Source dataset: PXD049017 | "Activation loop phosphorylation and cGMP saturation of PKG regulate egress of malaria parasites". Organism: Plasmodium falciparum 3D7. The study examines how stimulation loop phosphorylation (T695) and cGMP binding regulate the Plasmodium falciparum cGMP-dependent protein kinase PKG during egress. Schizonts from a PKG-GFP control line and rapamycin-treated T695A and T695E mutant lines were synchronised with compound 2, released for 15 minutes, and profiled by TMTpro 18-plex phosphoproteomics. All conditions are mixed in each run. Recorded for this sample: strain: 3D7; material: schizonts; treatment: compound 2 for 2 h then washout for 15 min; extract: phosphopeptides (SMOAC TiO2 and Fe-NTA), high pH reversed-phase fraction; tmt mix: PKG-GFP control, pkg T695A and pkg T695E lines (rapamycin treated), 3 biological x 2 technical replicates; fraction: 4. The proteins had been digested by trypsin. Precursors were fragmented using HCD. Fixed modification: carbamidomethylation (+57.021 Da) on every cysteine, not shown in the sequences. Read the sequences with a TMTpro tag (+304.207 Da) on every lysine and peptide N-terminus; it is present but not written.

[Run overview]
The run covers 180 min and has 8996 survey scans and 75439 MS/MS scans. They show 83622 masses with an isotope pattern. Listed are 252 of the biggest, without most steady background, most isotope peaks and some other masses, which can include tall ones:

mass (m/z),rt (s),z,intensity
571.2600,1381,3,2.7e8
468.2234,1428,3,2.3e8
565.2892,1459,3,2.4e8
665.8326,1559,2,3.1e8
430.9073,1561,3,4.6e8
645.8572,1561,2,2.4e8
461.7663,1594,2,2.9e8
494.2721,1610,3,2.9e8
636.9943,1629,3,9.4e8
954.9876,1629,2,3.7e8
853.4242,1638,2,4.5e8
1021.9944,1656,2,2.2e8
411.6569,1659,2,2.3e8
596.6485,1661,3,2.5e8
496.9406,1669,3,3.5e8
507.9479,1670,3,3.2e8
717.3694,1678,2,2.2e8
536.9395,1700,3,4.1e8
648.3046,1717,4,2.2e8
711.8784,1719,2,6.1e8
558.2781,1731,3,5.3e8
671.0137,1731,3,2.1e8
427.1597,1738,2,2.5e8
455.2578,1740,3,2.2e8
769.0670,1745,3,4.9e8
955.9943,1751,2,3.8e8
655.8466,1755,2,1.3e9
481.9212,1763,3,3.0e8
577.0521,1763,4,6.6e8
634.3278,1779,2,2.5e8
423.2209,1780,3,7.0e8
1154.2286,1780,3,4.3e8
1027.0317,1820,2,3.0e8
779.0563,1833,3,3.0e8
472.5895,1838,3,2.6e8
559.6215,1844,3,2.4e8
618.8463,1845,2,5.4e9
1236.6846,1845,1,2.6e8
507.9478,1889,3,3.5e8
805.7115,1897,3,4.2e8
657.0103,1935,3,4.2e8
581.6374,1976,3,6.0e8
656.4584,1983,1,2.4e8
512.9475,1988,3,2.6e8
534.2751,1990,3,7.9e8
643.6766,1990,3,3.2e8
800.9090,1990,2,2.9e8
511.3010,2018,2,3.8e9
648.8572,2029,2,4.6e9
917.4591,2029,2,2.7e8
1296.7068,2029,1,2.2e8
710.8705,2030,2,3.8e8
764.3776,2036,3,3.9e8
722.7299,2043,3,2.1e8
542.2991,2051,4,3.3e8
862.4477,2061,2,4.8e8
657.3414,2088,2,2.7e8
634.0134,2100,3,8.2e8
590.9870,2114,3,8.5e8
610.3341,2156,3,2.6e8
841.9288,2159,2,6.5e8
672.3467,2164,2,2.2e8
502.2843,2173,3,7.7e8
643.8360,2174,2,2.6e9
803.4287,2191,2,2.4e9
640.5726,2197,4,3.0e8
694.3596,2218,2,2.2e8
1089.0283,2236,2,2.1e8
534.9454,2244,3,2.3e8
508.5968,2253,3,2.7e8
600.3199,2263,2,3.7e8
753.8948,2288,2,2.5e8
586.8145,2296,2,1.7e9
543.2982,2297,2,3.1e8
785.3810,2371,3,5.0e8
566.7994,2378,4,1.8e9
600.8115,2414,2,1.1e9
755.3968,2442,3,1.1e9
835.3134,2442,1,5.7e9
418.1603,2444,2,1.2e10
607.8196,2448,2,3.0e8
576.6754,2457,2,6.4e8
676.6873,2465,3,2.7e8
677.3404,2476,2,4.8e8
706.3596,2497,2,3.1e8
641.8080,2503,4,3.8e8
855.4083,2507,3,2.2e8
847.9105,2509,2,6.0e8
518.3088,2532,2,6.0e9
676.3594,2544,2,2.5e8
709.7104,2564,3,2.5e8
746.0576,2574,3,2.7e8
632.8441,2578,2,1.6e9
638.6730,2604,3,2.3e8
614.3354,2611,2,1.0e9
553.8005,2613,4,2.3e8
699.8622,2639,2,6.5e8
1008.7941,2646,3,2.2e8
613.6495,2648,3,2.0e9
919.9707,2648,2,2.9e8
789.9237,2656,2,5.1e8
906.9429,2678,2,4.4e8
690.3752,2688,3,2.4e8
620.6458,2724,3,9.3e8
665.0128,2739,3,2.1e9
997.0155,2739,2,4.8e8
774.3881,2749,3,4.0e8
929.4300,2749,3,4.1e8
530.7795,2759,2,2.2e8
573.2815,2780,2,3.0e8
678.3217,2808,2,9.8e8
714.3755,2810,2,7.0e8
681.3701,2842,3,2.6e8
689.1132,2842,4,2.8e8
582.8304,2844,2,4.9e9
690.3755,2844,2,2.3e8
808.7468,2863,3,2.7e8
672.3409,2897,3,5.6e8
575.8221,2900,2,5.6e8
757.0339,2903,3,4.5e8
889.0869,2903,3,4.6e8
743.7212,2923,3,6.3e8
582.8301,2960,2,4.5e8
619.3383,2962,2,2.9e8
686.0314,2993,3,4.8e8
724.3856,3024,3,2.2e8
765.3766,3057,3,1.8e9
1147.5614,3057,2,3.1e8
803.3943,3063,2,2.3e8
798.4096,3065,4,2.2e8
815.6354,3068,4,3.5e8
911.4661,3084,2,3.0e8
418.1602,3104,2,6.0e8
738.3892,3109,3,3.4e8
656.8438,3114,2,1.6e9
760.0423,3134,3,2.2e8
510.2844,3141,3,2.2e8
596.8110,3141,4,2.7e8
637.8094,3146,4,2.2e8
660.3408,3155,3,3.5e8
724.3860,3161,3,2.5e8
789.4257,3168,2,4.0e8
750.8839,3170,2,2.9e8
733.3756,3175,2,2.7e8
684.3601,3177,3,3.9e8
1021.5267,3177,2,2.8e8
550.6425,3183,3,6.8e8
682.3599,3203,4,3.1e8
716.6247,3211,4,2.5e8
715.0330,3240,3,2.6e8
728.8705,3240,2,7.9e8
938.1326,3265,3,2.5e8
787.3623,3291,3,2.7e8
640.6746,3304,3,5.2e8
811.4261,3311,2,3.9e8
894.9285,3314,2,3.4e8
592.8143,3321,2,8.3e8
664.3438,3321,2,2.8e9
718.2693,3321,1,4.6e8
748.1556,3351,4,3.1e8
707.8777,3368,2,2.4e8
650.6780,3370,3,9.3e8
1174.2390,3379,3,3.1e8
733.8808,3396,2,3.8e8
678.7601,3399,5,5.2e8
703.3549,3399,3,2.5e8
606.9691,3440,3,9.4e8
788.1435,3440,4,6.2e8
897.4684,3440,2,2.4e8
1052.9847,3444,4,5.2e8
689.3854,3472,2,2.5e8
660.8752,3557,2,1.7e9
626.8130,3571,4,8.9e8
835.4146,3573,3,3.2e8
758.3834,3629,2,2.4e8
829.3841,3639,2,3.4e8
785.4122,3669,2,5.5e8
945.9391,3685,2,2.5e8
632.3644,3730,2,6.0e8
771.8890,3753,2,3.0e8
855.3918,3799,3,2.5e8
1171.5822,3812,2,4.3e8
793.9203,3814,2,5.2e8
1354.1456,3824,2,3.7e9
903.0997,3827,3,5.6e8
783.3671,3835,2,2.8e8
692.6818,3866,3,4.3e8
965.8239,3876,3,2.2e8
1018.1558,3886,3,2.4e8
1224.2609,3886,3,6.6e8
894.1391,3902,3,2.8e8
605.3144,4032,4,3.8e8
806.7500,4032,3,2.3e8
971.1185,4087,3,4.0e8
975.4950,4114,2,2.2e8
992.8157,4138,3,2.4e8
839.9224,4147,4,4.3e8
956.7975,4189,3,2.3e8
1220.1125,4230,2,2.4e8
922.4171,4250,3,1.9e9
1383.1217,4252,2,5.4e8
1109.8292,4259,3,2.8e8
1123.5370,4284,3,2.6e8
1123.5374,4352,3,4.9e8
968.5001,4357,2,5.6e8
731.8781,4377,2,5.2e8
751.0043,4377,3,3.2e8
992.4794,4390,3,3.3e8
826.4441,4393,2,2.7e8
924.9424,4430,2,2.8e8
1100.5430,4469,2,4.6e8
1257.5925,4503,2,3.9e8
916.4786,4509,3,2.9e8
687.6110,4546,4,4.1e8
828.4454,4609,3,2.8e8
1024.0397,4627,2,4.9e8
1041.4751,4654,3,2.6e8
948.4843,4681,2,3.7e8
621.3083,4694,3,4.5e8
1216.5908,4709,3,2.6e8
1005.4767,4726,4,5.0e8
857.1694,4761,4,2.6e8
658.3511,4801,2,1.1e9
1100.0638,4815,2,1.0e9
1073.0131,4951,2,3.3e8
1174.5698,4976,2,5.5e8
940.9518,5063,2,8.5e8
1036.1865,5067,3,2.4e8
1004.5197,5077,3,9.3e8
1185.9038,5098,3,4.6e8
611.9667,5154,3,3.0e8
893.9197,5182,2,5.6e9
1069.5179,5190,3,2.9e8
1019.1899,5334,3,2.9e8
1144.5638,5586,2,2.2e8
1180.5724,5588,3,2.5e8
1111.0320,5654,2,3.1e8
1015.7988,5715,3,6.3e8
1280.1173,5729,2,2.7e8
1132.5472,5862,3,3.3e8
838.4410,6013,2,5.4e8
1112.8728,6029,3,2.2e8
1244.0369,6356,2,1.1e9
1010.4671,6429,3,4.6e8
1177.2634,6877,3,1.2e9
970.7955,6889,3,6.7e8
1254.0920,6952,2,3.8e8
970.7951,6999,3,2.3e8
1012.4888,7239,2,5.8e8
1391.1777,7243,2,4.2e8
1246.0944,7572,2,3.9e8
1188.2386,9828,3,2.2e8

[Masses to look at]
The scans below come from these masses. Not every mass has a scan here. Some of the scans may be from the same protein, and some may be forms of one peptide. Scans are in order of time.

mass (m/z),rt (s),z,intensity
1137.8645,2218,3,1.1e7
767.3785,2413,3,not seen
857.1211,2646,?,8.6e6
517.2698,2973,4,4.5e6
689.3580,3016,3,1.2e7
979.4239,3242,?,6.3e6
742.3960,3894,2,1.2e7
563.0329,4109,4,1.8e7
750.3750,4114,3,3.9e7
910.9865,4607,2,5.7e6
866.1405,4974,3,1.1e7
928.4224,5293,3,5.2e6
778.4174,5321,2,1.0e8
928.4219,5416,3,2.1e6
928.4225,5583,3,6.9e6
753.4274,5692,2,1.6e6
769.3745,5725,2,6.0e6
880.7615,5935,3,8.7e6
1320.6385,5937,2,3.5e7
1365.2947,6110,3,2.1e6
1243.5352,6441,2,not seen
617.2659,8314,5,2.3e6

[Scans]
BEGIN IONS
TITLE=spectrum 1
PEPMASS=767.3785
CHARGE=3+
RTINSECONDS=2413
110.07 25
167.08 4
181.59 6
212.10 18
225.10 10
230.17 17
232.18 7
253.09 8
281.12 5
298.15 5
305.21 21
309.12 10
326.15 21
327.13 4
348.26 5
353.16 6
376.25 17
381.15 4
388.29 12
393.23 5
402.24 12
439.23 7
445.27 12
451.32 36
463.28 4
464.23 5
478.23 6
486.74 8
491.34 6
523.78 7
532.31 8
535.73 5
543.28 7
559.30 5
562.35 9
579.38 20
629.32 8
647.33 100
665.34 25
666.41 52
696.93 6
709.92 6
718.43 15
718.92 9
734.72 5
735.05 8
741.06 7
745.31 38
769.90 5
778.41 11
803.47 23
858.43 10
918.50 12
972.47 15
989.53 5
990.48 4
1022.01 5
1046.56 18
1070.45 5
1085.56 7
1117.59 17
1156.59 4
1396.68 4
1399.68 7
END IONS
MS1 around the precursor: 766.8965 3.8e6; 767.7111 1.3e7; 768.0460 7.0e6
Peptide candidates:
1) ASS[+79.9663]DPNNLAGADHSQK - high, 90%
2) AS[+79.9663]SDPNNLAGADHSQK - very low, 5%
Positional isomers that this scan does not fully resolve.
From: LEM3/CDC50 family protein, putative (PF3D7_1029400, Q8IJB1)
Annotation, taking the likeliest candidate: 110.07 = imm. H, 212.10 = internal-PN, 225.10 = internal-HS, 253.09 = internal-DH, 305.21 = intact tag, 326.15 = internal-PNN, 327.13 = internal-DPN, 348.26 = a1, 353.16 = internal-HSQ, 376.25 = b1, 381.15 = internal-GADH, 393.23 = y4-18^2+, 402.24 = y4^2+, 439.23 = internal-PNNL, 445.27 = b2-18, 451.32 = y1, 463.28 = b2, 523.78 = y7^2+, 532.31 = b3-98, 559.30 = y8^2+, 562.35 = y2-17, 579.38 = y2, 647.33 = b4-98, 666.41 = y3, 734.72 = precursor-98^3+, 735.05 = precursor-98^3+ iso1, 745.31 = b4, 769.90 = y12-17^2+, 778.41 = y12^2+, 803.47 = y4, 858.43 = b6-98, 918.50 = y5, 972.47 = b7-98, 989.53 = y6, 1046.56 = y7, 1070.45 = b7, 1085.56 = b8-98, 1117.59 = y8, 1156.59 = b9-98, 1399.68 = b12-98

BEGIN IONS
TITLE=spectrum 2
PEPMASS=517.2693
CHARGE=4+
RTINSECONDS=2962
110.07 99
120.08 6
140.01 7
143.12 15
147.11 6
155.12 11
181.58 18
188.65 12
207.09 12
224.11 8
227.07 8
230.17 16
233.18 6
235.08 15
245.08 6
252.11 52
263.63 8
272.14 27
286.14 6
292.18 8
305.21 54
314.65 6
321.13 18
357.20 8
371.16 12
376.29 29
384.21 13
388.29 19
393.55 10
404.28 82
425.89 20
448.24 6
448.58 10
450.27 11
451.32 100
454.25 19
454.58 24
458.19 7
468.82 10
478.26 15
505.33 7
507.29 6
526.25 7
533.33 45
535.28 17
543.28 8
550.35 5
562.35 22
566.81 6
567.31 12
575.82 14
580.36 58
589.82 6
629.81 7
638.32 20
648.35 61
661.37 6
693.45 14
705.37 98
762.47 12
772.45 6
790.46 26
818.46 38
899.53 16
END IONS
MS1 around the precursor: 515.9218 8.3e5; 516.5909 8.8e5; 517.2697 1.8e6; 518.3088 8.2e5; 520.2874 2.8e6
Peptide candidates:
1) VEDGIHNHS[+79.9663]LEK - very high, 99%
From: Suppressor of forked domain-containing protein (PF3D7_0526500, Q8I3K0)
Annotation: 110.07 = imm. H, 224.11 = internal-HN-28, 227.07 = internal-ED-18, 245.08 = internal-ED, 252.11 = internal-HN, 286.14 = internal-DGI, 305.21 = intact tag, 376.29 = a1, 404.28 = b1, 450.27 = y5-98^2+, 451.32 = y1, 478.26 = b6^2+, 505.33 = a2, 507.29 = y6-98^2+, 533.33 = b2, 535.28 = b7^2+, 562.35 = y2-18, 575.82 = y7-98^2+, 580.36 = y2, 638.32 = b9-98^2+, 648.35 = b3, 693.45 = y3, 705.37 = b4, 762.47 = y4-98, 790.46 = a5, 818.46 = b5, 899.53 = y5-98

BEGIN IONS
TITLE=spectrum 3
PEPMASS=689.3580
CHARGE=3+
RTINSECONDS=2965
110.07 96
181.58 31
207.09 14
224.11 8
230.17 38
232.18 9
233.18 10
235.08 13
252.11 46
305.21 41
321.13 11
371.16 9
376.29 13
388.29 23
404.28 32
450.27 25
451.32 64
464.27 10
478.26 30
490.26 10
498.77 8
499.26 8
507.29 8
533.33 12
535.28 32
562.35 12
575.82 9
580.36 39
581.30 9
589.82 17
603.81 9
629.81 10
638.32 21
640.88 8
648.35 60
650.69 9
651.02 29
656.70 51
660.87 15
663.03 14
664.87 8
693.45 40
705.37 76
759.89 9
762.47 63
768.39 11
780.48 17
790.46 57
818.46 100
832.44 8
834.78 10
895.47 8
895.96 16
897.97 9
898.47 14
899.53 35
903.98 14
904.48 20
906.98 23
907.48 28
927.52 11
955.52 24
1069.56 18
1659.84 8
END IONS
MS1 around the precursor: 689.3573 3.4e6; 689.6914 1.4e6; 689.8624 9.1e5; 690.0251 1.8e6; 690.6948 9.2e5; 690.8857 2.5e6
The same neutral mass as scan 2, at another charge and at about the same time. The peaks in common include scan 2's b3, b4, b5, b6^2+, b7^2+, y1, y2 and y3.
Peptide candidates:
1) VEDGIHNHS[+79.9663]LEK - very high, 99%
From: Suppressor of forked domain-containing protein (PF3D7_0526500, Q8I3K0)
Annotation: 110.07 = imm. H, 224.11 = internal-HN-28, 252.11 = internal-HN, 305.21 = intact tag, 376.29 = a1, 404.28 = b1, 450.27 = y5-98^2+, 451.32 = y1, 478.26 = b6^2+, 499.26 = y5^2+, 507.29 = y6-98^2+, 533.33 = b2, 535.28 = b7^2+, 562.35 = y2-18, 575.82 = y7-98^2+, 580.36 = y2, 603.81 = b8^2+, 638.32 = b9-98^2+, 648.35 = b3, 656.70 = precursor-98^3+, 660.87 = y9-98^2+, 693.45 = y3, 705.37 = b4, 762.47 = y4-98, 790.46 = a5, 818.46 = b5, 899.53 = y5-98, 927.52 = a6, 955.52 = b6, 1069.56 = b7

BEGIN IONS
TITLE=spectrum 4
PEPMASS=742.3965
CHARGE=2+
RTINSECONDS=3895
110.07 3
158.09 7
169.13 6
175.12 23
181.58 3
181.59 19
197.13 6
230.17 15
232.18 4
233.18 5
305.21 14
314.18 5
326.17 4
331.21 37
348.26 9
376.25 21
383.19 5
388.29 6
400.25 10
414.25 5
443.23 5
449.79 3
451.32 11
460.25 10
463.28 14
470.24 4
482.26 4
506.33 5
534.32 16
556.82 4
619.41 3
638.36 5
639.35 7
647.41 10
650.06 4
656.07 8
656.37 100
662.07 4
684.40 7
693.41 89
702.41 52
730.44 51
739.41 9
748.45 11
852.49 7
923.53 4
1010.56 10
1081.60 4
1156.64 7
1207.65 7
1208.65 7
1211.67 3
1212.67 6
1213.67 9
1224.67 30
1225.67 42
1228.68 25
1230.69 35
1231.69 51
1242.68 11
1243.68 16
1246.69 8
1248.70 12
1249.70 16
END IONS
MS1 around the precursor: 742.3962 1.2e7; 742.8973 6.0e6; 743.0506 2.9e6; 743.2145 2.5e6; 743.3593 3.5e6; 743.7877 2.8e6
Peptide candidates:
1) ASALT[+79.9663]PVEGVR - very high, 99%
From: AP2 domain transcription factor AP2-I (PF3D7_1007700, Q8IJW6)
Annotation: 158.09 = y1-17, 169.13 = internal-PV-28, 175.12 = y1, 197.13 = internal-PV, 305.21 = intact tag, 314.18 = y3-17, 326.17 = internal-PVE, 331.21 = y3, 348.26 = a1, 376.25 = b1, 383.19 = internal-PVEG, 443.23 = y4-17, 460.25 = y4, 463.28 = b2, 482.26 = internal-PVEGV, 506.33 = a3, 534.32 = b3, 619.41 = a4, 638.36 = y6-18, 639.35 = y6-17, 647.41 = b4, 656.37 = y6, 693.41 = precursor-98^2+, 730.44 = b5-98, 739.41 = y7-98, 852.49 = y8-98, 923.53 = y9-98, 1010.56 = y10-98

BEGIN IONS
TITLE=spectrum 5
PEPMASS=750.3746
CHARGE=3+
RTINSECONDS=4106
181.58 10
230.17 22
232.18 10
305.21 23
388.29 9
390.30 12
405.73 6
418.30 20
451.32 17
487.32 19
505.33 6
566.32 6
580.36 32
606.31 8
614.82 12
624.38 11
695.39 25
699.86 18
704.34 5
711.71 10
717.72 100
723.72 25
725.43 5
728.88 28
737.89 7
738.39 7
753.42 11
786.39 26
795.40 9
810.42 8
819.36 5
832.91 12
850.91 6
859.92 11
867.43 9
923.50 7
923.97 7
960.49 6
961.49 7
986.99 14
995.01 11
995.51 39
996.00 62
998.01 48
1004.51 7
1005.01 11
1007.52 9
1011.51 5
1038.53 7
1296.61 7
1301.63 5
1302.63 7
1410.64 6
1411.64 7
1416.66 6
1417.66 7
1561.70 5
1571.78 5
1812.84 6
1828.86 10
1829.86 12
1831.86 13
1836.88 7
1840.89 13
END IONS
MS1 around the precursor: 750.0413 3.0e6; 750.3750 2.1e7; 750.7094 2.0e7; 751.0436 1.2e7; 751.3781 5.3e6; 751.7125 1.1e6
Peptide candidates:
1) LS[+79.9663]HEGFRDIDDEK - very high, 99%
From: 26S protease regulatory subunit 6A, putative (PF3D7_1130400, Q8II60)
Annotation: 305.21 = intact tag, 390.30 = a1, 405.73 = b5-98^2+, 418.30 = b1, 451.32 = y1, 487.32 = b2-98, 580.36 = y2, 614.82 = b8-98^2+, 624.38 = b3-98, 695.39 = y3, 699.86 = y9^2+, 717.72 = precursor-98^3+, 728.88 = b10-98^2+, 753.42 = b4-98, 786.39 = b11-98^2+, 810.42 = y4, 832.91 = y11^2+, 850.91 = b12-98^2+, 867.43 = y12-98^2+, 923.50 = y5, 1038.53 = y6, 1571.78 = b11-98

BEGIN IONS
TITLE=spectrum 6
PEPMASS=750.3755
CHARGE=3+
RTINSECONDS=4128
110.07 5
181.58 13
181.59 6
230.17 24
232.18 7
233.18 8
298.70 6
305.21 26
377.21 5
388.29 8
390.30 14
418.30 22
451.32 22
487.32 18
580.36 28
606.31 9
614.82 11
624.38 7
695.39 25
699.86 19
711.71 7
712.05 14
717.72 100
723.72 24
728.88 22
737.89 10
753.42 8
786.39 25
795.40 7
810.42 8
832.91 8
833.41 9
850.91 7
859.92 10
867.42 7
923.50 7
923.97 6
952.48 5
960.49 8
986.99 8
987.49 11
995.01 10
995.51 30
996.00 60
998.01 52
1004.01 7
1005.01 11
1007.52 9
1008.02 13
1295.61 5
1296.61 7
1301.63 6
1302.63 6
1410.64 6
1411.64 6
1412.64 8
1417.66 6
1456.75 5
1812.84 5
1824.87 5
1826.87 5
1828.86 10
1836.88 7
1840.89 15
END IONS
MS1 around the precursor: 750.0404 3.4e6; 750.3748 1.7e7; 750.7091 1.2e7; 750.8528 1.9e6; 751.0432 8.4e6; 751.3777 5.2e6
Same precursor as scan 5 and at about the same time. The peaks in common include that scan's b1, y1, y2, y3, y4, y5, y9^2+ and y11^2+.
Peptide candidates:
1) LS[+79.9663]HEGFRDIDDEK - very high, 99%
From: 26S protease regulatory subunit 6A, putative (PF3D7_1130400, Q8II60)
Annotation: 110.07 = imm. H, 305.21 = intact tag, 377.21 = b4-98^2+, 390.30 = a1, 418.30 = b1, 451.32 = y1, 487.32 = b2-98, 580.36 = y2, 614.82 = b8-98^2+, 624.38 = b3-98, 695.39 = y3, 699.86 = y9^2+, 717.72 = precursor-98^3+, 728.88 = b10-98^2+, 753.42 = b4-98, 786.39 = b11-98^2+, 810.42 = y4, 832.91 = y11^2+, 833.41 = y11^2+ iso1, 850.91 = b12-98^2+, 867.42 = y12-98^2+, 923.50 = y5, 1456.75 = b10-98

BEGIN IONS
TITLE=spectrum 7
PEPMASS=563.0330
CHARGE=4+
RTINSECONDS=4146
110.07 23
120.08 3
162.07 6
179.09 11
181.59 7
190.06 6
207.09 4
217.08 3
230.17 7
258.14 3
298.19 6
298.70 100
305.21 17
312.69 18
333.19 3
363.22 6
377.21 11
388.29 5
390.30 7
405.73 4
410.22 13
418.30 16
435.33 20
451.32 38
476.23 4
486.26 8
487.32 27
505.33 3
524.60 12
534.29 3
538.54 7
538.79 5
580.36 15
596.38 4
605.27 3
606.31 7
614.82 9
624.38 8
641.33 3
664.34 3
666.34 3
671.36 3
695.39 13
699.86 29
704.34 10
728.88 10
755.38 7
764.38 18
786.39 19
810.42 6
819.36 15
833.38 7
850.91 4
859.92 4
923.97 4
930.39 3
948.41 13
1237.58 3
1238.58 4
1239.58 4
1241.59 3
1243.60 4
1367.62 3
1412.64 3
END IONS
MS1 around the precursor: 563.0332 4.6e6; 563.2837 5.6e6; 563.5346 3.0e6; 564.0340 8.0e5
The same neutral mass as scan 5, at another charge. Shared peaks include that scan's b1, y1, y2, y3, y4 and y9^2+.
Peptide candidates:
1) LS[+79.9663]HEGFRDIDDEK - very high, 99%
From: 26S protease regulatory subunit 6A, putative (PF3D7_1130400, Q8II60)
Annotation: 110.07 = imm. H, 120.08 = imm. F, 305.21 = intact tag, 312.69 = b3-98^2+, 377.21 = b4-98^2+, 390.30 = a1, 405.73 = b5-98^2+, 418.30 = b1, 451.32 = y1, 476.23 = internal-GFRD, 487.32 = b2-98, 538.54 = precursor-98^4+, 538.79 = precursor-98^4+ iso1, 580.36 = y2, 614.82 = b8-98^2+, 624.38 = b3-98, 671.36 = y8^2+, 695.39 = y3, 699.86 = y9^2+, 728.88 = b10-98^2+, 755.38 = y10-18^2+, 764.38 = y10^2+, 786.39 = b11-98^2+, 810.42 = y4, 850.91 = b12-98^2+

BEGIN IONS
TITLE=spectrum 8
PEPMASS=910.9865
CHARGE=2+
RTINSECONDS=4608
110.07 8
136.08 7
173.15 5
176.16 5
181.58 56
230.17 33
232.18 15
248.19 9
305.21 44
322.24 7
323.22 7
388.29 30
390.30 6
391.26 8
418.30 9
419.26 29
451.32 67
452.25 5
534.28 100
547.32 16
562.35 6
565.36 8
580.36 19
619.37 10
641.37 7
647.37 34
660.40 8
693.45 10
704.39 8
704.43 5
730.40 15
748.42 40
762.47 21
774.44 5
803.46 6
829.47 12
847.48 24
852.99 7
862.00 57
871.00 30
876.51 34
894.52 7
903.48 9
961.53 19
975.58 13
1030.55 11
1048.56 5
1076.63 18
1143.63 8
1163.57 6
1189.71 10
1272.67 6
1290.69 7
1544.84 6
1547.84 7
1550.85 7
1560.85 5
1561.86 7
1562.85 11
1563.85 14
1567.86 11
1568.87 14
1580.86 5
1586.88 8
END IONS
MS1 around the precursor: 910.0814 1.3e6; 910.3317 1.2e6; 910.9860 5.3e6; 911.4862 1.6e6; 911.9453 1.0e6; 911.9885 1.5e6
Peptide candidates:
1) NDITVNS[+79.9663]LEK - very high, 99%
From: Uncharacterized protein (PF3D7_0729700, Q8IBG3)
Annotation: 305.21 = intact tag, 391.26 = a1, 419.26 = b1, 451.32 = y1, 534.28 = b2, 562.35 = y2-18, 580.36 = y2, 619.37 = a3, 647.37 = b3, 693.45 = y3, 730.40 = b4-18, 748.42 = b4, 762.47 = y4-98, 829.47 = b5-18, 847.48 = b5, 862.00 = precursor-98^2+, 876.51 = y5-98, 961.53 = b6, 975.58 = y6-98, 1030.55 = b7-98, 1076.63 = y7-98, 1143.63 = b8-98, 1189.71 = y8-98, 1272.67 = b9-98

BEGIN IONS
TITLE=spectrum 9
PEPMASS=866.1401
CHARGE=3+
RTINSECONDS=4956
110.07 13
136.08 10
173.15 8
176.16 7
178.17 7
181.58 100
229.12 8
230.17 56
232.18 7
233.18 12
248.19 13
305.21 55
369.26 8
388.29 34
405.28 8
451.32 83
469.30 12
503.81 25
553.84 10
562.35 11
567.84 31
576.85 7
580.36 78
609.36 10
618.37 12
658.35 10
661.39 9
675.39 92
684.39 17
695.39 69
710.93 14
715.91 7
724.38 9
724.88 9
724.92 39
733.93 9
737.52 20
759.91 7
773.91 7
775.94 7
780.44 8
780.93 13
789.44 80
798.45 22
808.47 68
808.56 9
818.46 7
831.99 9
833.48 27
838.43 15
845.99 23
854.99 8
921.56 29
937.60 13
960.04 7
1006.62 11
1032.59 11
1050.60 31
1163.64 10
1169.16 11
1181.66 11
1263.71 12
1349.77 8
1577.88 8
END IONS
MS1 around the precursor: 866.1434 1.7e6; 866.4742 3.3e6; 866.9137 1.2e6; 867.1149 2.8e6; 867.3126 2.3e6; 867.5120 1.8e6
Peptide candidates:
1) KAES[+79.9663]QTNVEILDEK - very high, 98%
From: T-complex protein 1 subunit gamma (PF3D7_1229500, Q8I5C4)
Annotation: 229.12 = internal-VE, 305.21 = intact tag, 369.26 = b1^2+, 451.32 = y1, 469.30 = b3^2+, 503.81 = b4-98^2+, 562.35 = y2-18, 567.84 = b5-98^2+, 580.36 = y2, 618.37 = b6-98^2+, 658.35 = b6-18^2+, 675.39 = b7-98^2+, 695.39 = y3, 724.38 = b7^2+, 724.88 = b7^2+ iso1, 724.92 = b8-98^2+, 737.52 = b1, 773.91 = b8^2+, 789.44 = b9-98^2+, 808.47 = y4, 808.56 = b2, 833.48 = precursor-98^3+, 838.43 = b9^2+, 845.99 = b10-98^2+, 921.56 = y5, 937.60 = b3, 960.04 = b12-98^2+, 1006.62 = b4-98, 1032.59 = y6-18, 1050.60 = y6, 1263.71 = y8, 1349.77 = b7-98, 1577.88 = b9-98

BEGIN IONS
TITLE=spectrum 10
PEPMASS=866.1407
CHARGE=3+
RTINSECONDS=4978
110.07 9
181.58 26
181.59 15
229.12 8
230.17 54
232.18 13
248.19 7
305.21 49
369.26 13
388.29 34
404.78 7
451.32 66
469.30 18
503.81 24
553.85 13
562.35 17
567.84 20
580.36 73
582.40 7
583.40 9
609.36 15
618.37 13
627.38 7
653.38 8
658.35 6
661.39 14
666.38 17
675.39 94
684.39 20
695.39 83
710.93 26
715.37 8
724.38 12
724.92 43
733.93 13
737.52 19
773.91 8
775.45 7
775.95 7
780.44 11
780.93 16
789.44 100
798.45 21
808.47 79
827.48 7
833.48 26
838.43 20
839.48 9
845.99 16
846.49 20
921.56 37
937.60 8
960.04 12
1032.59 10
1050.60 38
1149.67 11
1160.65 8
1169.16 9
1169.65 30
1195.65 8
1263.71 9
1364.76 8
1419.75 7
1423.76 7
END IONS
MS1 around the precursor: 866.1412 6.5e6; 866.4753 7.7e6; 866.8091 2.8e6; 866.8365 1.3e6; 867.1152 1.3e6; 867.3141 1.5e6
The same precursor as scan 9 and at about the same time. Shared peaks include that scan's b9^2+, y1, y2, y3, y4, y5, y6 and y8.
Peptide candidates:
1) KAES[+79.9663]QTNVEILDEK - very high, 99%
From: T-complex protein 1 subunit gamma (PF3D7_1229500, Q8I5C4)
Annotation: 229.12 = internal-VE, 305.21 = intact tag, 369.26 = b1^2+, 404.78 = b2^2+, 451.32 = y1, 469.30 = b3^2+, 503.81 = b4-98^2+, 562.35 = y2-18, 567.84 = b5-98^2+, 580.36 = y2, 618.37 = b6-98^2+, 658.35 = b6-18^2+, 675.39 = b7-98^2+, 695.39 = y3, 715.37 = b7-18^2+, 724.38 = b7^2+, 724.92 = b8-98^2+, 737.52 = b1, 773.91 = b8^2+, 789.44 = b9-98^2+, 808.47 = y4, 833.48 = precursor-98^3+, 838.43 = b9^2+, 845.99 = b10-98^2+, 846.49 = b10-98^2+ iso1, 921.56 = y5, 937.60 = b3, 960.04 = b12-98^2+, 1032.59 = y6-18, 1050.60 = y6, 1149.67 = y7, 1263.71 = y8, 1364.76 = y9

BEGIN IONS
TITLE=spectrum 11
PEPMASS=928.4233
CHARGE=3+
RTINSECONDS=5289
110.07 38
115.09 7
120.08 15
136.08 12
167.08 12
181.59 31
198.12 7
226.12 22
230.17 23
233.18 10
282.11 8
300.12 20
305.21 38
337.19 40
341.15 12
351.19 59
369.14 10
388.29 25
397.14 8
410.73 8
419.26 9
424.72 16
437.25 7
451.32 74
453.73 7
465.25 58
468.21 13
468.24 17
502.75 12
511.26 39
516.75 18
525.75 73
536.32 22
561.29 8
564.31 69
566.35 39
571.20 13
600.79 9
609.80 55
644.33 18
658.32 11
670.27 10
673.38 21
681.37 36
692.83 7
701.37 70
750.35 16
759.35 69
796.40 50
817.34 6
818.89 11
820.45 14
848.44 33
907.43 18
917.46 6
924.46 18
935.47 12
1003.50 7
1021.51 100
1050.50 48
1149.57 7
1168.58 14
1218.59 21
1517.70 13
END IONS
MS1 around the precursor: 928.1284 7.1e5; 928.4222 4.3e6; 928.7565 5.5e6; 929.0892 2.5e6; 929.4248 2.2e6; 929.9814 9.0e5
Peptide candidates:
1) CVHFSDVS[+79.9663]PSDFPQDDDK - very high, 99%
From: Suppressor of forked domain-containing protein (PF3D7_0526500, Q8I3K0)
Annotation: 110.07 = imm. H, 120.08 = imm. F, 198.12 = internal-PQ-28, 226.12 = internal-PQ, 282.11 = internal-PSD-18, 300.12 = internal-PSD, 305.21 = intact tag, 341.15 = internal-PQD, 351.19 = b3^2+, 424.72 = b4^2+, 437.25 = a1, 451.32 = y1, 453.73 = y5-18^2+, 465.25 = b1, 468.24 = b5^2+, 502.75 = y6-17^2+, 511.26 = y6^2+, 516.75 = b6-18^2+, 525.75 = b6^2+, 536.32 = a2, 564.31 = b2, 566.35 = y2, 571.20 = internal-PQDDD, 609.80 = b8-98^2+, 658.32 = b9-98^2+, 673.38 = a3, 681.37 = y3, 701.37 = b3, 759.35 = b11-98^2+, 796.40 = y4, 820.45 = a4, 848.44 = b4, 907.43 = y5-17, 917.46 = b5-18, 924.46 = y5, 935.47 = b5, 1003.50 = y6-18, 1021.51 = y6, 1050.50 = b6, 1149.57 = b7, 1168.58 = y7, 1218.59 = b8-98, 1517.70 = b11-98

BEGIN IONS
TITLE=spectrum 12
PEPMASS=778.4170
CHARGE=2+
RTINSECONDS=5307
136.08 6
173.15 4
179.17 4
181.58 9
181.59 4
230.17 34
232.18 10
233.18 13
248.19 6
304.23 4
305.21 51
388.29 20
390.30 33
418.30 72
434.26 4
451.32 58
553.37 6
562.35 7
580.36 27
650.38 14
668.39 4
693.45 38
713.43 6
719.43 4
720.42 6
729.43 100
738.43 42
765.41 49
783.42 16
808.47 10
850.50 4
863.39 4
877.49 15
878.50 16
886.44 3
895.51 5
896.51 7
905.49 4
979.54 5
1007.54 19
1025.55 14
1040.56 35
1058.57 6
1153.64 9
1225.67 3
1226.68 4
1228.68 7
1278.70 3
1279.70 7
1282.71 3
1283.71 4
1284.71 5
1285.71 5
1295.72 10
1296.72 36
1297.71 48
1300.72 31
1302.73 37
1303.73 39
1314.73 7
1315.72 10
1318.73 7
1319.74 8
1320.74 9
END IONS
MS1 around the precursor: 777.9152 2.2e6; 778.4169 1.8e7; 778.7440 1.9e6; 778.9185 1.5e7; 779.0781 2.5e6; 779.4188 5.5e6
Peptide candidates:
1) LYS[+79.9663]DIEK - very high, 99%
From: LEM3/CDC50 family protein, putative (PF3D7_1029400, Q8IJB1)
Annotation: 136.08 = imm. Y, 305.21 = intact tag, 390.30 = a1, 418.30 = b1, 451.32 = y1, 553.37 = a2, 562.35 = y2-18, 580.36 = y2, 650.38 = b3-98, 693.45 = y3, 729.43 = precursor-98^2+, 765.41 = b4-98, 808.47 = y4, 863.39 = b4, 877.49 = y5-98, 878.50 = b5-98, 1007.54 = b6-98, 1040.56 = y6-98

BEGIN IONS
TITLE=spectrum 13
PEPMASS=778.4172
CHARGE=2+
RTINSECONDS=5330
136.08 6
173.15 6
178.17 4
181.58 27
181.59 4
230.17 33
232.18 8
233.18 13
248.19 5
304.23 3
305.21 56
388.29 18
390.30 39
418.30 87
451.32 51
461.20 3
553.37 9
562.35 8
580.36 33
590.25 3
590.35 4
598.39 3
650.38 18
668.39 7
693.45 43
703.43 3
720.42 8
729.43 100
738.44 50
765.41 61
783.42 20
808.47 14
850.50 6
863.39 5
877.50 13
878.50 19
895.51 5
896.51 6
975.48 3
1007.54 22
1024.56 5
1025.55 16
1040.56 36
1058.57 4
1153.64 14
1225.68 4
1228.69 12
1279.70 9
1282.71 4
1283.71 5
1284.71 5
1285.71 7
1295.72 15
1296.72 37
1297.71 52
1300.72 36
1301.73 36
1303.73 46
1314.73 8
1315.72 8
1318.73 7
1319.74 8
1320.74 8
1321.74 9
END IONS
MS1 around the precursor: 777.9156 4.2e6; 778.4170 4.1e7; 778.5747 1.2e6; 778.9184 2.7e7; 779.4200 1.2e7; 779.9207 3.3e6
The same precursor as scan 12 and at about the same time. Shared peaks include scan 12's b1, b4, y1, y2, y3 and y4.
Peptide candidates:
1) LYS[+79.9663]DIEK - very high, 99%
From: LEM3/CDC50 family protein, putative (PF3D7_1029400, Q8IJB1)
Annotation: 136.08 = imm. Y, 305.21 = intact tag, 390.30 = a1, 418.30 = b1, 451.32 = y1, 553.37 = a2, 562.35 = y2-18, 580.36 = y2, 650.38 = b3-98, 693.45 = y3, 729.43 = precursor-98^2+, 765.41 = b4-98, 808.47 = y4, 863.39 = b4, 877.50 = y5-98, 878.50 = b5-98, 975.48 = y5, 1007.54 = b6-98, 1040.56 = y6-98

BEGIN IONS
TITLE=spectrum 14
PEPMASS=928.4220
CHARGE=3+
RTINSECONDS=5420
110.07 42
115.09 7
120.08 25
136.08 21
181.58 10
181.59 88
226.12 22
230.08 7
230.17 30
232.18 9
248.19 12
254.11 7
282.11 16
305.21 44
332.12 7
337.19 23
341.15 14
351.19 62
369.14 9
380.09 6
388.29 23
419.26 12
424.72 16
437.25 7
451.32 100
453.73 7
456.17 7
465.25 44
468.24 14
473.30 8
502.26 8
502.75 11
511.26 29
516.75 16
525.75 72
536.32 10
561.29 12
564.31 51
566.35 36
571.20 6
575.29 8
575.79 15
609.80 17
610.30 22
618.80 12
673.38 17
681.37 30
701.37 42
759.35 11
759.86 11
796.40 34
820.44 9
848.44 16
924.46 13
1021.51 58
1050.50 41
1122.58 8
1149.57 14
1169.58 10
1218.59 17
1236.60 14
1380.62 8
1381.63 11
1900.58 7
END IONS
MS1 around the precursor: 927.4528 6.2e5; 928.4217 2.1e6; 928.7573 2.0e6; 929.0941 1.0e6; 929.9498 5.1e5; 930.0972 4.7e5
The same precursor as scan 11, but 2 min later. A modification may sit on another residue here, which would move the fragments between the two sites. Shared peaks include scan 11's b7, y1, y2, y3, y4, y5, y6 and y6^2+.
Peptide candidates:
1) CVHFSDVSPS[+79.9663]DFPQDDDK - moderate, 80%
2) CVHFSDVS[+79.9663]PSDFPQDDDK - very low, 15%
Positional isomers that this scan does not fully resolve.
From: Suppressor of forked domain-containing protein (PF3D7_0526500, Q8I3K0)
Annotation, taking the likeliest candidate: 110.07 = imm. H, 120.08 = imm. F, 226.12 = internal-PQ, 305.21 = intact tag, 341.15 = internal-PQD, 351.19 = b3^2+, 380.09 = internal-PS[+79.9663]D, 424.72 = b4^2+, 437.25 = a1, 451.32 = y1, 453.73 = y5-18^2+, 456.17 = internal-PQDD, 465.25 = b1, 468.24 = b5^2+, 502.26 = y6-18^2+, 502.75 = y6-17^2+, 511.26 = y6^2+, 516.75 = b6-18^2+, 525.75 = b6^2+, 536.32 = a2, 564.31 = b2, 566.35 = y2, 571.20 = internal-PQDDD, 575.29 = b7^2+, 575.79 = y7-18^2+, 609.80 = b8-18^2+, 610.30 = b8-18^2+ iso1, 618.80 = b8^2+, 673.38 = a3, 681.37 = y3, 701.37 = b3, 759.35 = b11-98^2+, 759.86 = b11-98^2+ iso1, 796.40 = y4, 820.44 = a4, 848.44 = b4, 924.46 = y5, 1021.51 = y6, 1050.50 = b6, 1149.57 = b7, 1218.59 = b8-18, 1236.60 = b8

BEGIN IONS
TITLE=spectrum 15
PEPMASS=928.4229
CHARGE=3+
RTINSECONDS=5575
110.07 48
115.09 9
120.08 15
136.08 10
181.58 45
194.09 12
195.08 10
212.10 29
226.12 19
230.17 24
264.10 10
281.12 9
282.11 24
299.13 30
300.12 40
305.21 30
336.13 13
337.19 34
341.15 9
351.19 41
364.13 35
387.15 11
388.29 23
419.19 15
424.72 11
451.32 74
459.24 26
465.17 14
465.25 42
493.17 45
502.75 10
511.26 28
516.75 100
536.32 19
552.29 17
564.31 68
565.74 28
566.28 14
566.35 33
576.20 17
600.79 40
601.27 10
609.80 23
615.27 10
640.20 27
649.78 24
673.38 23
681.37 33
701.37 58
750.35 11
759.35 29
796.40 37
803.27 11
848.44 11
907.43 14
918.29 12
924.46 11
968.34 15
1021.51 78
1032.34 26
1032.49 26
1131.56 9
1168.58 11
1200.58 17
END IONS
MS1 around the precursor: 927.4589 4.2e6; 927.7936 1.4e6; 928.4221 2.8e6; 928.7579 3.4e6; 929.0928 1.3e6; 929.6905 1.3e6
Same precursor as scan 11, but 5 min later. A modification may sit on another residue here, which would move the fragments between the two sites. Recurring here: that scan's y1, y2, y3, y4, y5, y6, y6^2+ and y7.
Peptide candidates:
1) CVHFS[+79.9663]DVSPSDFPQDDDK - very high, 99%
From: Suppressor of forked domain-containing protein (PF3D7_0526500, Q8I3K0)
Annotation: 110.07 = imm. H, 120.08 = imm. F, 226.12 = internal-PQ, 282.11 = internal-PSD-18, 300.12 = internal-PSD, 305.21 = intact tag, 341.15 = internal-PQD, 351.19 = b3^2+, 387.15 = internal-SPSD, 424.72 = b4^2+, 451.32 = y1, 459.24 = b5-98^2+, 465.25 = b1, 502.75 = y6-17^2+, 511.26 = y6^2+, 516.75 = b6-98^2+, 536.32 = a2, 564.31 = b2, 565.74 = b6^2+, 566.28 = b7-98^2+, 566.35 = y2, 609.80 = b8-98^2+, 615.27 = b7^2+, 649.78 = b8-18^2+, 673.38 = a3, 681.37 = y3, 701.37 = b3, 759.35 = b11-98^2+, 796.40 = y4, 848.44 = b4, 907.43 = y5-17, 924.46 = y5, 1021.51 = y6, 1032.49 = b6-98, 1131.56 = b7-98, 1168.58 = y7

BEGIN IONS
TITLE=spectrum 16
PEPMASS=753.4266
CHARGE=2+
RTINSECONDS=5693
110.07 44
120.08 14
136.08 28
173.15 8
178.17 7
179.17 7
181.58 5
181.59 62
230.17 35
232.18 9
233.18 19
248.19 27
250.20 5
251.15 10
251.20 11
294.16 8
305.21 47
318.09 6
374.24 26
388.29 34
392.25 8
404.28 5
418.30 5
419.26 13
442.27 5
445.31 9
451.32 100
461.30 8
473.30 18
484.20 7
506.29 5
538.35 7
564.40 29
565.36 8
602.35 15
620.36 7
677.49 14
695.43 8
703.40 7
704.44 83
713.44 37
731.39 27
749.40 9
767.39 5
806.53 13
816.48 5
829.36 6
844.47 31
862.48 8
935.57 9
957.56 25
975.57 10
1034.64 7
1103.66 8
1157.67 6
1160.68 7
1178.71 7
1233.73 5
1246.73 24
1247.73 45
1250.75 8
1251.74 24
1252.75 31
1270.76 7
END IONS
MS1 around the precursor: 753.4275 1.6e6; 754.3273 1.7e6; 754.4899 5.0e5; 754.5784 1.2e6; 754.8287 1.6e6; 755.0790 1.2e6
Peptide candidates:
1) S[+79.9663]VEELIK - high, 95%
From: Ankyrin-repeat protein, putative (PF3D7_1245900, Q8I4X3)
Annotation: 305.21 = intact tag, 451.32 = y1, 473.30 = b2-98, 564.40 = y2, 602.35 = b3-98, 677.49 = y3, 704.44 = precursor-98^2+, 731.39 = b4-98, 806.53 = y4, 829.36 = b4, 844.47 = b5-98, 935.57 = y5, 957.56 = b6-98, 1034.64 = y6

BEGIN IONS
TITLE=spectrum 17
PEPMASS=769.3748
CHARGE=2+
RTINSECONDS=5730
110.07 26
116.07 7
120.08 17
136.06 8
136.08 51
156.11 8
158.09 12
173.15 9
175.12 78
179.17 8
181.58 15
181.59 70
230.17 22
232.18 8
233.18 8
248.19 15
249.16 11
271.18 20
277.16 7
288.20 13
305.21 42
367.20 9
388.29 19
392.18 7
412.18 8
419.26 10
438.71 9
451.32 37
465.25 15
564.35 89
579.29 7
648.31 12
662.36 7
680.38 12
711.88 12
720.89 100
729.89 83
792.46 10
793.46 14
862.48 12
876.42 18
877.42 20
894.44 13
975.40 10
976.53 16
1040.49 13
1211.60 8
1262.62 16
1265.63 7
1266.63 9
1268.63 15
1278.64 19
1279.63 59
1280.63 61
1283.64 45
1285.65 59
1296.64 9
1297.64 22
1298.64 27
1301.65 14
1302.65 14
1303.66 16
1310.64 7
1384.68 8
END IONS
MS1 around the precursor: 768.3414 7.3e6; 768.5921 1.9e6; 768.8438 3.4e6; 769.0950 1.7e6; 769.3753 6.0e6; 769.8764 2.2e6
Peptide candidates:
1) CNS[+79.9663]LDYILR - very high, 99%
From: Uncharacterized protein (PF3D7_0625800, C6KT94)
Annotation: 136.08 = imm. Y, 158.09 = y1-17, 175.12 = y1, 271.18 = y2-17, 288.20 = y2, 305.21 = intact tag, 392.18 = internal-LDY, 465.25 = b1, 564.35 = y4, 579.29 = b2, 648.31 = b3-98, 792.46 = y6, 876.42 = b5-98

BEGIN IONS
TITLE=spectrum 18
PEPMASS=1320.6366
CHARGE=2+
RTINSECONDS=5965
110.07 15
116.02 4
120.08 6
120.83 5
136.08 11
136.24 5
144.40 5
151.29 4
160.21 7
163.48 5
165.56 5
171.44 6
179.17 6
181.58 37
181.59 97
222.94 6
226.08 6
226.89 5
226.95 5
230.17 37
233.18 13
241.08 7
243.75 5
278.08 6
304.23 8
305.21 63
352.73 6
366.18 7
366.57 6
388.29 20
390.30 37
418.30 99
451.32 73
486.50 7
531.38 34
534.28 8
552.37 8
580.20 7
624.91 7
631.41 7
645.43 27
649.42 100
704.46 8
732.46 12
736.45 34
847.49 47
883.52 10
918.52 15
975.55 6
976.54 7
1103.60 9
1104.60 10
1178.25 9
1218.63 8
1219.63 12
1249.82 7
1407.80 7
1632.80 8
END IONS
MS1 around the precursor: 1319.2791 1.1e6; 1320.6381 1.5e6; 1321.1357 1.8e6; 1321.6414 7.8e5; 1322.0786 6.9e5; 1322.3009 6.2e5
Peptide candidates:
1) LLNSDAGQDS[+79.9663]ENEFSPTK - very high, 99%
From: AP2 domain transcription factor AP2-I (PF3D7_1007700, Q8IJW6)
Annotation: 120.08 = imm. F, 305.21 = intact tag, 390.30 = a1, 418.30 = b1, 451.32 = y1, 531.38 = b2, 552.37 = y2, 631.41 = y3-18, 645.43 = b3, 649.42 = y3, 704.46 = a4, 732.46 = b4, 736.45 = y4, 847.49 = b5, 883.52 = y5, 918.52 = b6, 975.55 = b7, 1103.60 = b8, 1104.60 = b8 iso1, 1218.63 = b9, 1219.63 = b9 iso1

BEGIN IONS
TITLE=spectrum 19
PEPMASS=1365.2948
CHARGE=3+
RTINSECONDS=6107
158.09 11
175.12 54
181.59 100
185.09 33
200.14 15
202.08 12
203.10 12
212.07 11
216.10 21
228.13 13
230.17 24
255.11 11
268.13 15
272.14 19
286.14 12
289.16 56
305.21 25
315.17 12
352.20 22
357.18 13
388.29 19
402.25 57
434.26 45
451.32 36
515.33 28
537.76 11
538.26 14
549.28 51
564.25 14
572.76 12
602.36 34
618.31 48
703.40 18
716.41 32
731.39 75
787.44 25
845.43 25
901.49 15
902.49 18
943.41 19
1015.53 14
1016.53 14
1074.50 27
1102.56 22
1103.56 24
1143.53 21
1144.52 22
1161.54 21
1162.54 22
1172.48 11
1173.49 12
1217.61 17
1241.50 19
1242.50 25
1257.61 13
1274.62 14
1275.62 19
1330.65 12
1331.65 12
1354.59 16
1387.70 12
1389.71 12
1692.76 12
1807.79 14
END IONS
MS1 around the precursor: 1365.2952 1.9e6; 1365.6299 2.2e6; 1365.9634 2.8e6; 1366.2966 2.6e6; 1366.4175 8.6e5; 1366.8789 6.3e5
Peptide candidates:
1) EDS[+79.9663]INNDSIITTTTATNINSCNNNSNNANSLLNR - very high, 99%
From: AP2 domain transcription factor AP2-I (PF3D7_1007700, Q8IJW6)
Annotation: 158.09 = y1-17, 175.12 = y1, 185.09 = internal-TT-18, 200.14 = internal-IN-28, 202.08 = internal-NS, 203.10 = internal-TT, 216.10 = internal-TN, 228.13 = internal-IN, 272.14 = y2-17, 289.16 = y2, 305.21 = intact tag, 315.17 = internal-INS, 402.25 = y3, 434.26 = b1, 515.33 = y4, 549.28 = b2, 602.36 = y5, 618.31 = b3-98, 716.41 = y6, 731.39 = b4-98, 787.44 = y7, 845.43 = b5-98, 901.49 = y8, 943.41 = b5, 1015.53 = y9, 1016.53 = y9 iso1, 1074.50 = b7-98, 1102.56 = y10, 1103.56 = y10 iso1, 1144.52 = y21-18^2+, 1161.54 = b8-98, 1162.54 = b8-98 iso1, 1172.48 = b7, 1173.49 = b7 iso1, 1241.50 = b8-18, 1242.50 = b8-18 iso1, 1274.62 = b9-98, 1275.62 = b9-98 iso1, 1330.65 = y12, 1331.65 = y12 iso1, 1354.59 = b9-18, 1387.70 = b10-98

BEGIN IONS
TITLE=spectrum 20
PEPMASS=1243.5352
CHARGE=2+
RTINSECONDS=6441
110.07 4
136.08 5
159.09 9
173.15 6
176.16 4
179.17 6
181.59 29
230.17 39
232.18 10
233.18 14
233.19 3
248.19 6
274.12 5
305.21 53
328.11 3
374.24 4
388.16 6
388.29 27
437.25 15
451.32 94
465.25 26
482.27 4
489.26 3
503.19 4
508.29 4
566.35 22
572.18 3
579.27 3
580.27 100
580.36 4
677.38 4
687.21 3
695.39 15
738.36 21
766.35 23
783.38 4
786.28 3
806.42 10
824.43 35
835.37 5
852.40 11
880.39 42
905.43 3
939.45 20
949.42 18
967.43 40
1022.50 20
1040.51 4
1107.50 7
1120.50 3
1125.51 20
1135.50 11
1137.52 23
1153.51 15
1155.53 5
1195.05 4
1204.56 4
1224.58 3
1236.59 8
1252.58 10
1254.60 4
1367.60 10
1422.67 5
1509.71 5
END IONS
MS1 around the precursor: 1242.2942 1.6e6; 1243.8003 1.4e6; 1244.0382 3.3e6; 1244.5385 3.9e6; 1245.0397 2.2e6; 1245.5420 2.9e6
Peptide candidates:
1) DCINNTNVT[+79.9663]YCES[+79.9663]K - very low, 30%
2) DCINNTNVTY[+79.9663]CES[+79.9663]K - very low, 10%
Positional isomers that this scan does not fully resolve.
From: EMP1 protein (A0A5P1A335), if the peptide is right
Annotation, taking the likeliest candidate: 136.08 = imm. Y, 305.21 = intact tag, 451.32 = y1, 580.27 = b2, 1022.50 = b6, 1153.51 = y6-98, 1252.58 = y7-98

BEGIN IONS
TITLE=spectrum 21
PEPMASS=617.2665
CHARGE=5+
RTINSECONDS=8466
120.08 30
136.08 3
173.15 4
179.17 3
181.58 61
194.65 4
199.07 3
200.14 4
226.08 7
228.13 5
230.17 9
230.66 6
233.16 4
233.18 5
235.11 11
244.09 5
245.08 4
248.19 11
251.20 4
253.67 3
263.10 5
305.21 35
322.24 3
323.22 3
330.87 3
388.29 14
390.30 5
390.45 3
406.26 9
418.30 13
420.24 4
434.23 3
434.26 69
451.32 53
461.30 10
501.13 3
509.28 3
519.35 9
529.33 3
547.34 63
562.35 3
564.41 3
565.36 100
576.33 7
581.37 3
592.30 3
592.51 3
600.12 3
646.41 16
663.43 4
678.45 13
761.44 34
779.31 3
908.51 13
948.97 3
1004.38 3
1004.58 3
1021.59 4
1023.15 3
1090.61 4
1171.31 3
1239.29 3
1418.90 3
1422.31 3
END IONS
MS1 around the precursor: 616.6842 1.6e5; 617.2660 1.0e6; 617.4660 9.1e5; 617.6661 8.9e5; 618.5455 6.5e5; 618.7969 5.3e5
Peptide candidates: no reliable match

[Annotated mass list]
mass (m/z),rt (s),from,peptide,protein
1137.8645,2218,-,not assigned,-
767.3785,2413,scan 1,ASS[+79.9663]DPNNLAGADHSQK (site uncertain),"LEM3/CDC50 family protein, putative (Q8IJB1)"
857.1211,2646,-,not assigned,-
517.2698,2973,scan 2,VEDGIHNHS[+79.9663]LEK,Suppressor of forked domain-containing protein (Q8I3K0)
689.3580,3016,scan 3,VEDGIHNHS[+79.9663]LEK,Suppressor of forked domain-containing protein (Q8I3K0)
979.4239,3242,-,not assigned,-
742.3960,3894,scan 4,ASALT[+79.9663]PVEGVR,AP2 domain transcription factor AP2-I (Q8IJW6)
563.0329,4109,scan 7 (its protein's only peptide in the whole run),LS[+79.9663]HEGFRDIDDEK,"26S protease regulatory subunit 6A, putative (Q8II60) (rests on one peptide)"
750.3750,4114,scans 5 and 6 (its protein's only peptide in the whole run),LS[+79.9663]HEGFRDIDDEK,"26S protease regulatory subunit 6A, putative (Q8II60) (rests on one peptide)"
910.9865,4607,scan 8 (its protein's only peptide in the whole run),NDITVNS[+79.9663]LEK,Uncharacterized protein (Q8IBG3) (rests on one peptide)
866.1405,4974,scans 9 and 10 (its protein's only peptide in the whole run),KAES[+79.9663]QTNVEILDEK,T-complex protein 1 subunit gamma (Q8I5C4) (rests on one peptide)
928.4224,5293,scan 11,CVHFSDVS[+79.9663]PSDFPQDDDK,Suppressor of forked domain-containing protein (Q8I3K0)
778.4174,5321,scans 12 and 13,LYS[+79.9663]DIEK,"LEM3/CDC50 family protein, putative (Q8IJB1)"
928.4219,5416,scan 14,CVHFSDVSPS[+79.9663]DFPQDDDK (site uncertain),Suppressor of forked domain-containing protein (Q8I3K0)
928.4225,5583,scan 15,CVHFS[+79.9663]DVSPSDFPQDDDK,Suppressor of forked domain-containing protein (Q8I3K0)
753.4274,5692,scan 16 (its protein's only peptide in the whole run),S[+79.9663]VEELIK,"Ankyrin-repeat protein, putative (Q8I4X3) (rests on one peptide)"
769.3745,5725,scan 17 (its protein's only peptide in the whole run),CNS[+79.9663]LDYILR,Uncharacterized protein (C6KT94) (rests on one peptide)
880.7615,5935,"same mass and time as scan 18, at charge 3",LLNSDAGQDS[+79.9663]ENEFSPTK,AP2 domain transcription factor AP2-I (Q8IJW6)
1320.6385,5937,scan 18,LLNSDAGQDS[+79.9663]ENEFSPTK,AP2 domain transcription factor AP2-I (Q8IJW6)
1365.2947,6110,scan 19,EDS[+79.9663]INNDSIITTTTATNINSCNNNSNNANSLLNR,AP2 domain transcription factor AP2-I (Q8IJW6)
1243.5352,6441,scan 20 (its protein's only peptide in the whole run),DCINNTNVT[+79.9663]YCES[+79.9663]K (only a guess),"EMP1 protein (A0A5P1A335), if the peptide is right (rests on one peptide)"
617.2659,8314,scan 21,not assigned,-

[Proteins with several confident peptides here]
- Scans 1, 12 and 13: 2 peptides of LEM3/CDC50 family protein, putative (PF3D7_1029400, Q8IJB1). These scans cover residues 67-73 and 479-494 of its 501 residues.
- Scans 2, 3, 11, 14 and 15: 2 peptides of Suppressor of forked domain-containing protein (PF3D7_0526500, Q8I3K0). These scans cover residues 562-573 and 575-592 of its 1384 residues.
- Scans 4, 18 and 19: 3 peptides of AP2 domain transcription factor AP2-I (PF3D7_1007700, Q8IJW6). These scans cover residues 904-921, 938-948 and 1206-1239 of its 1597 residues.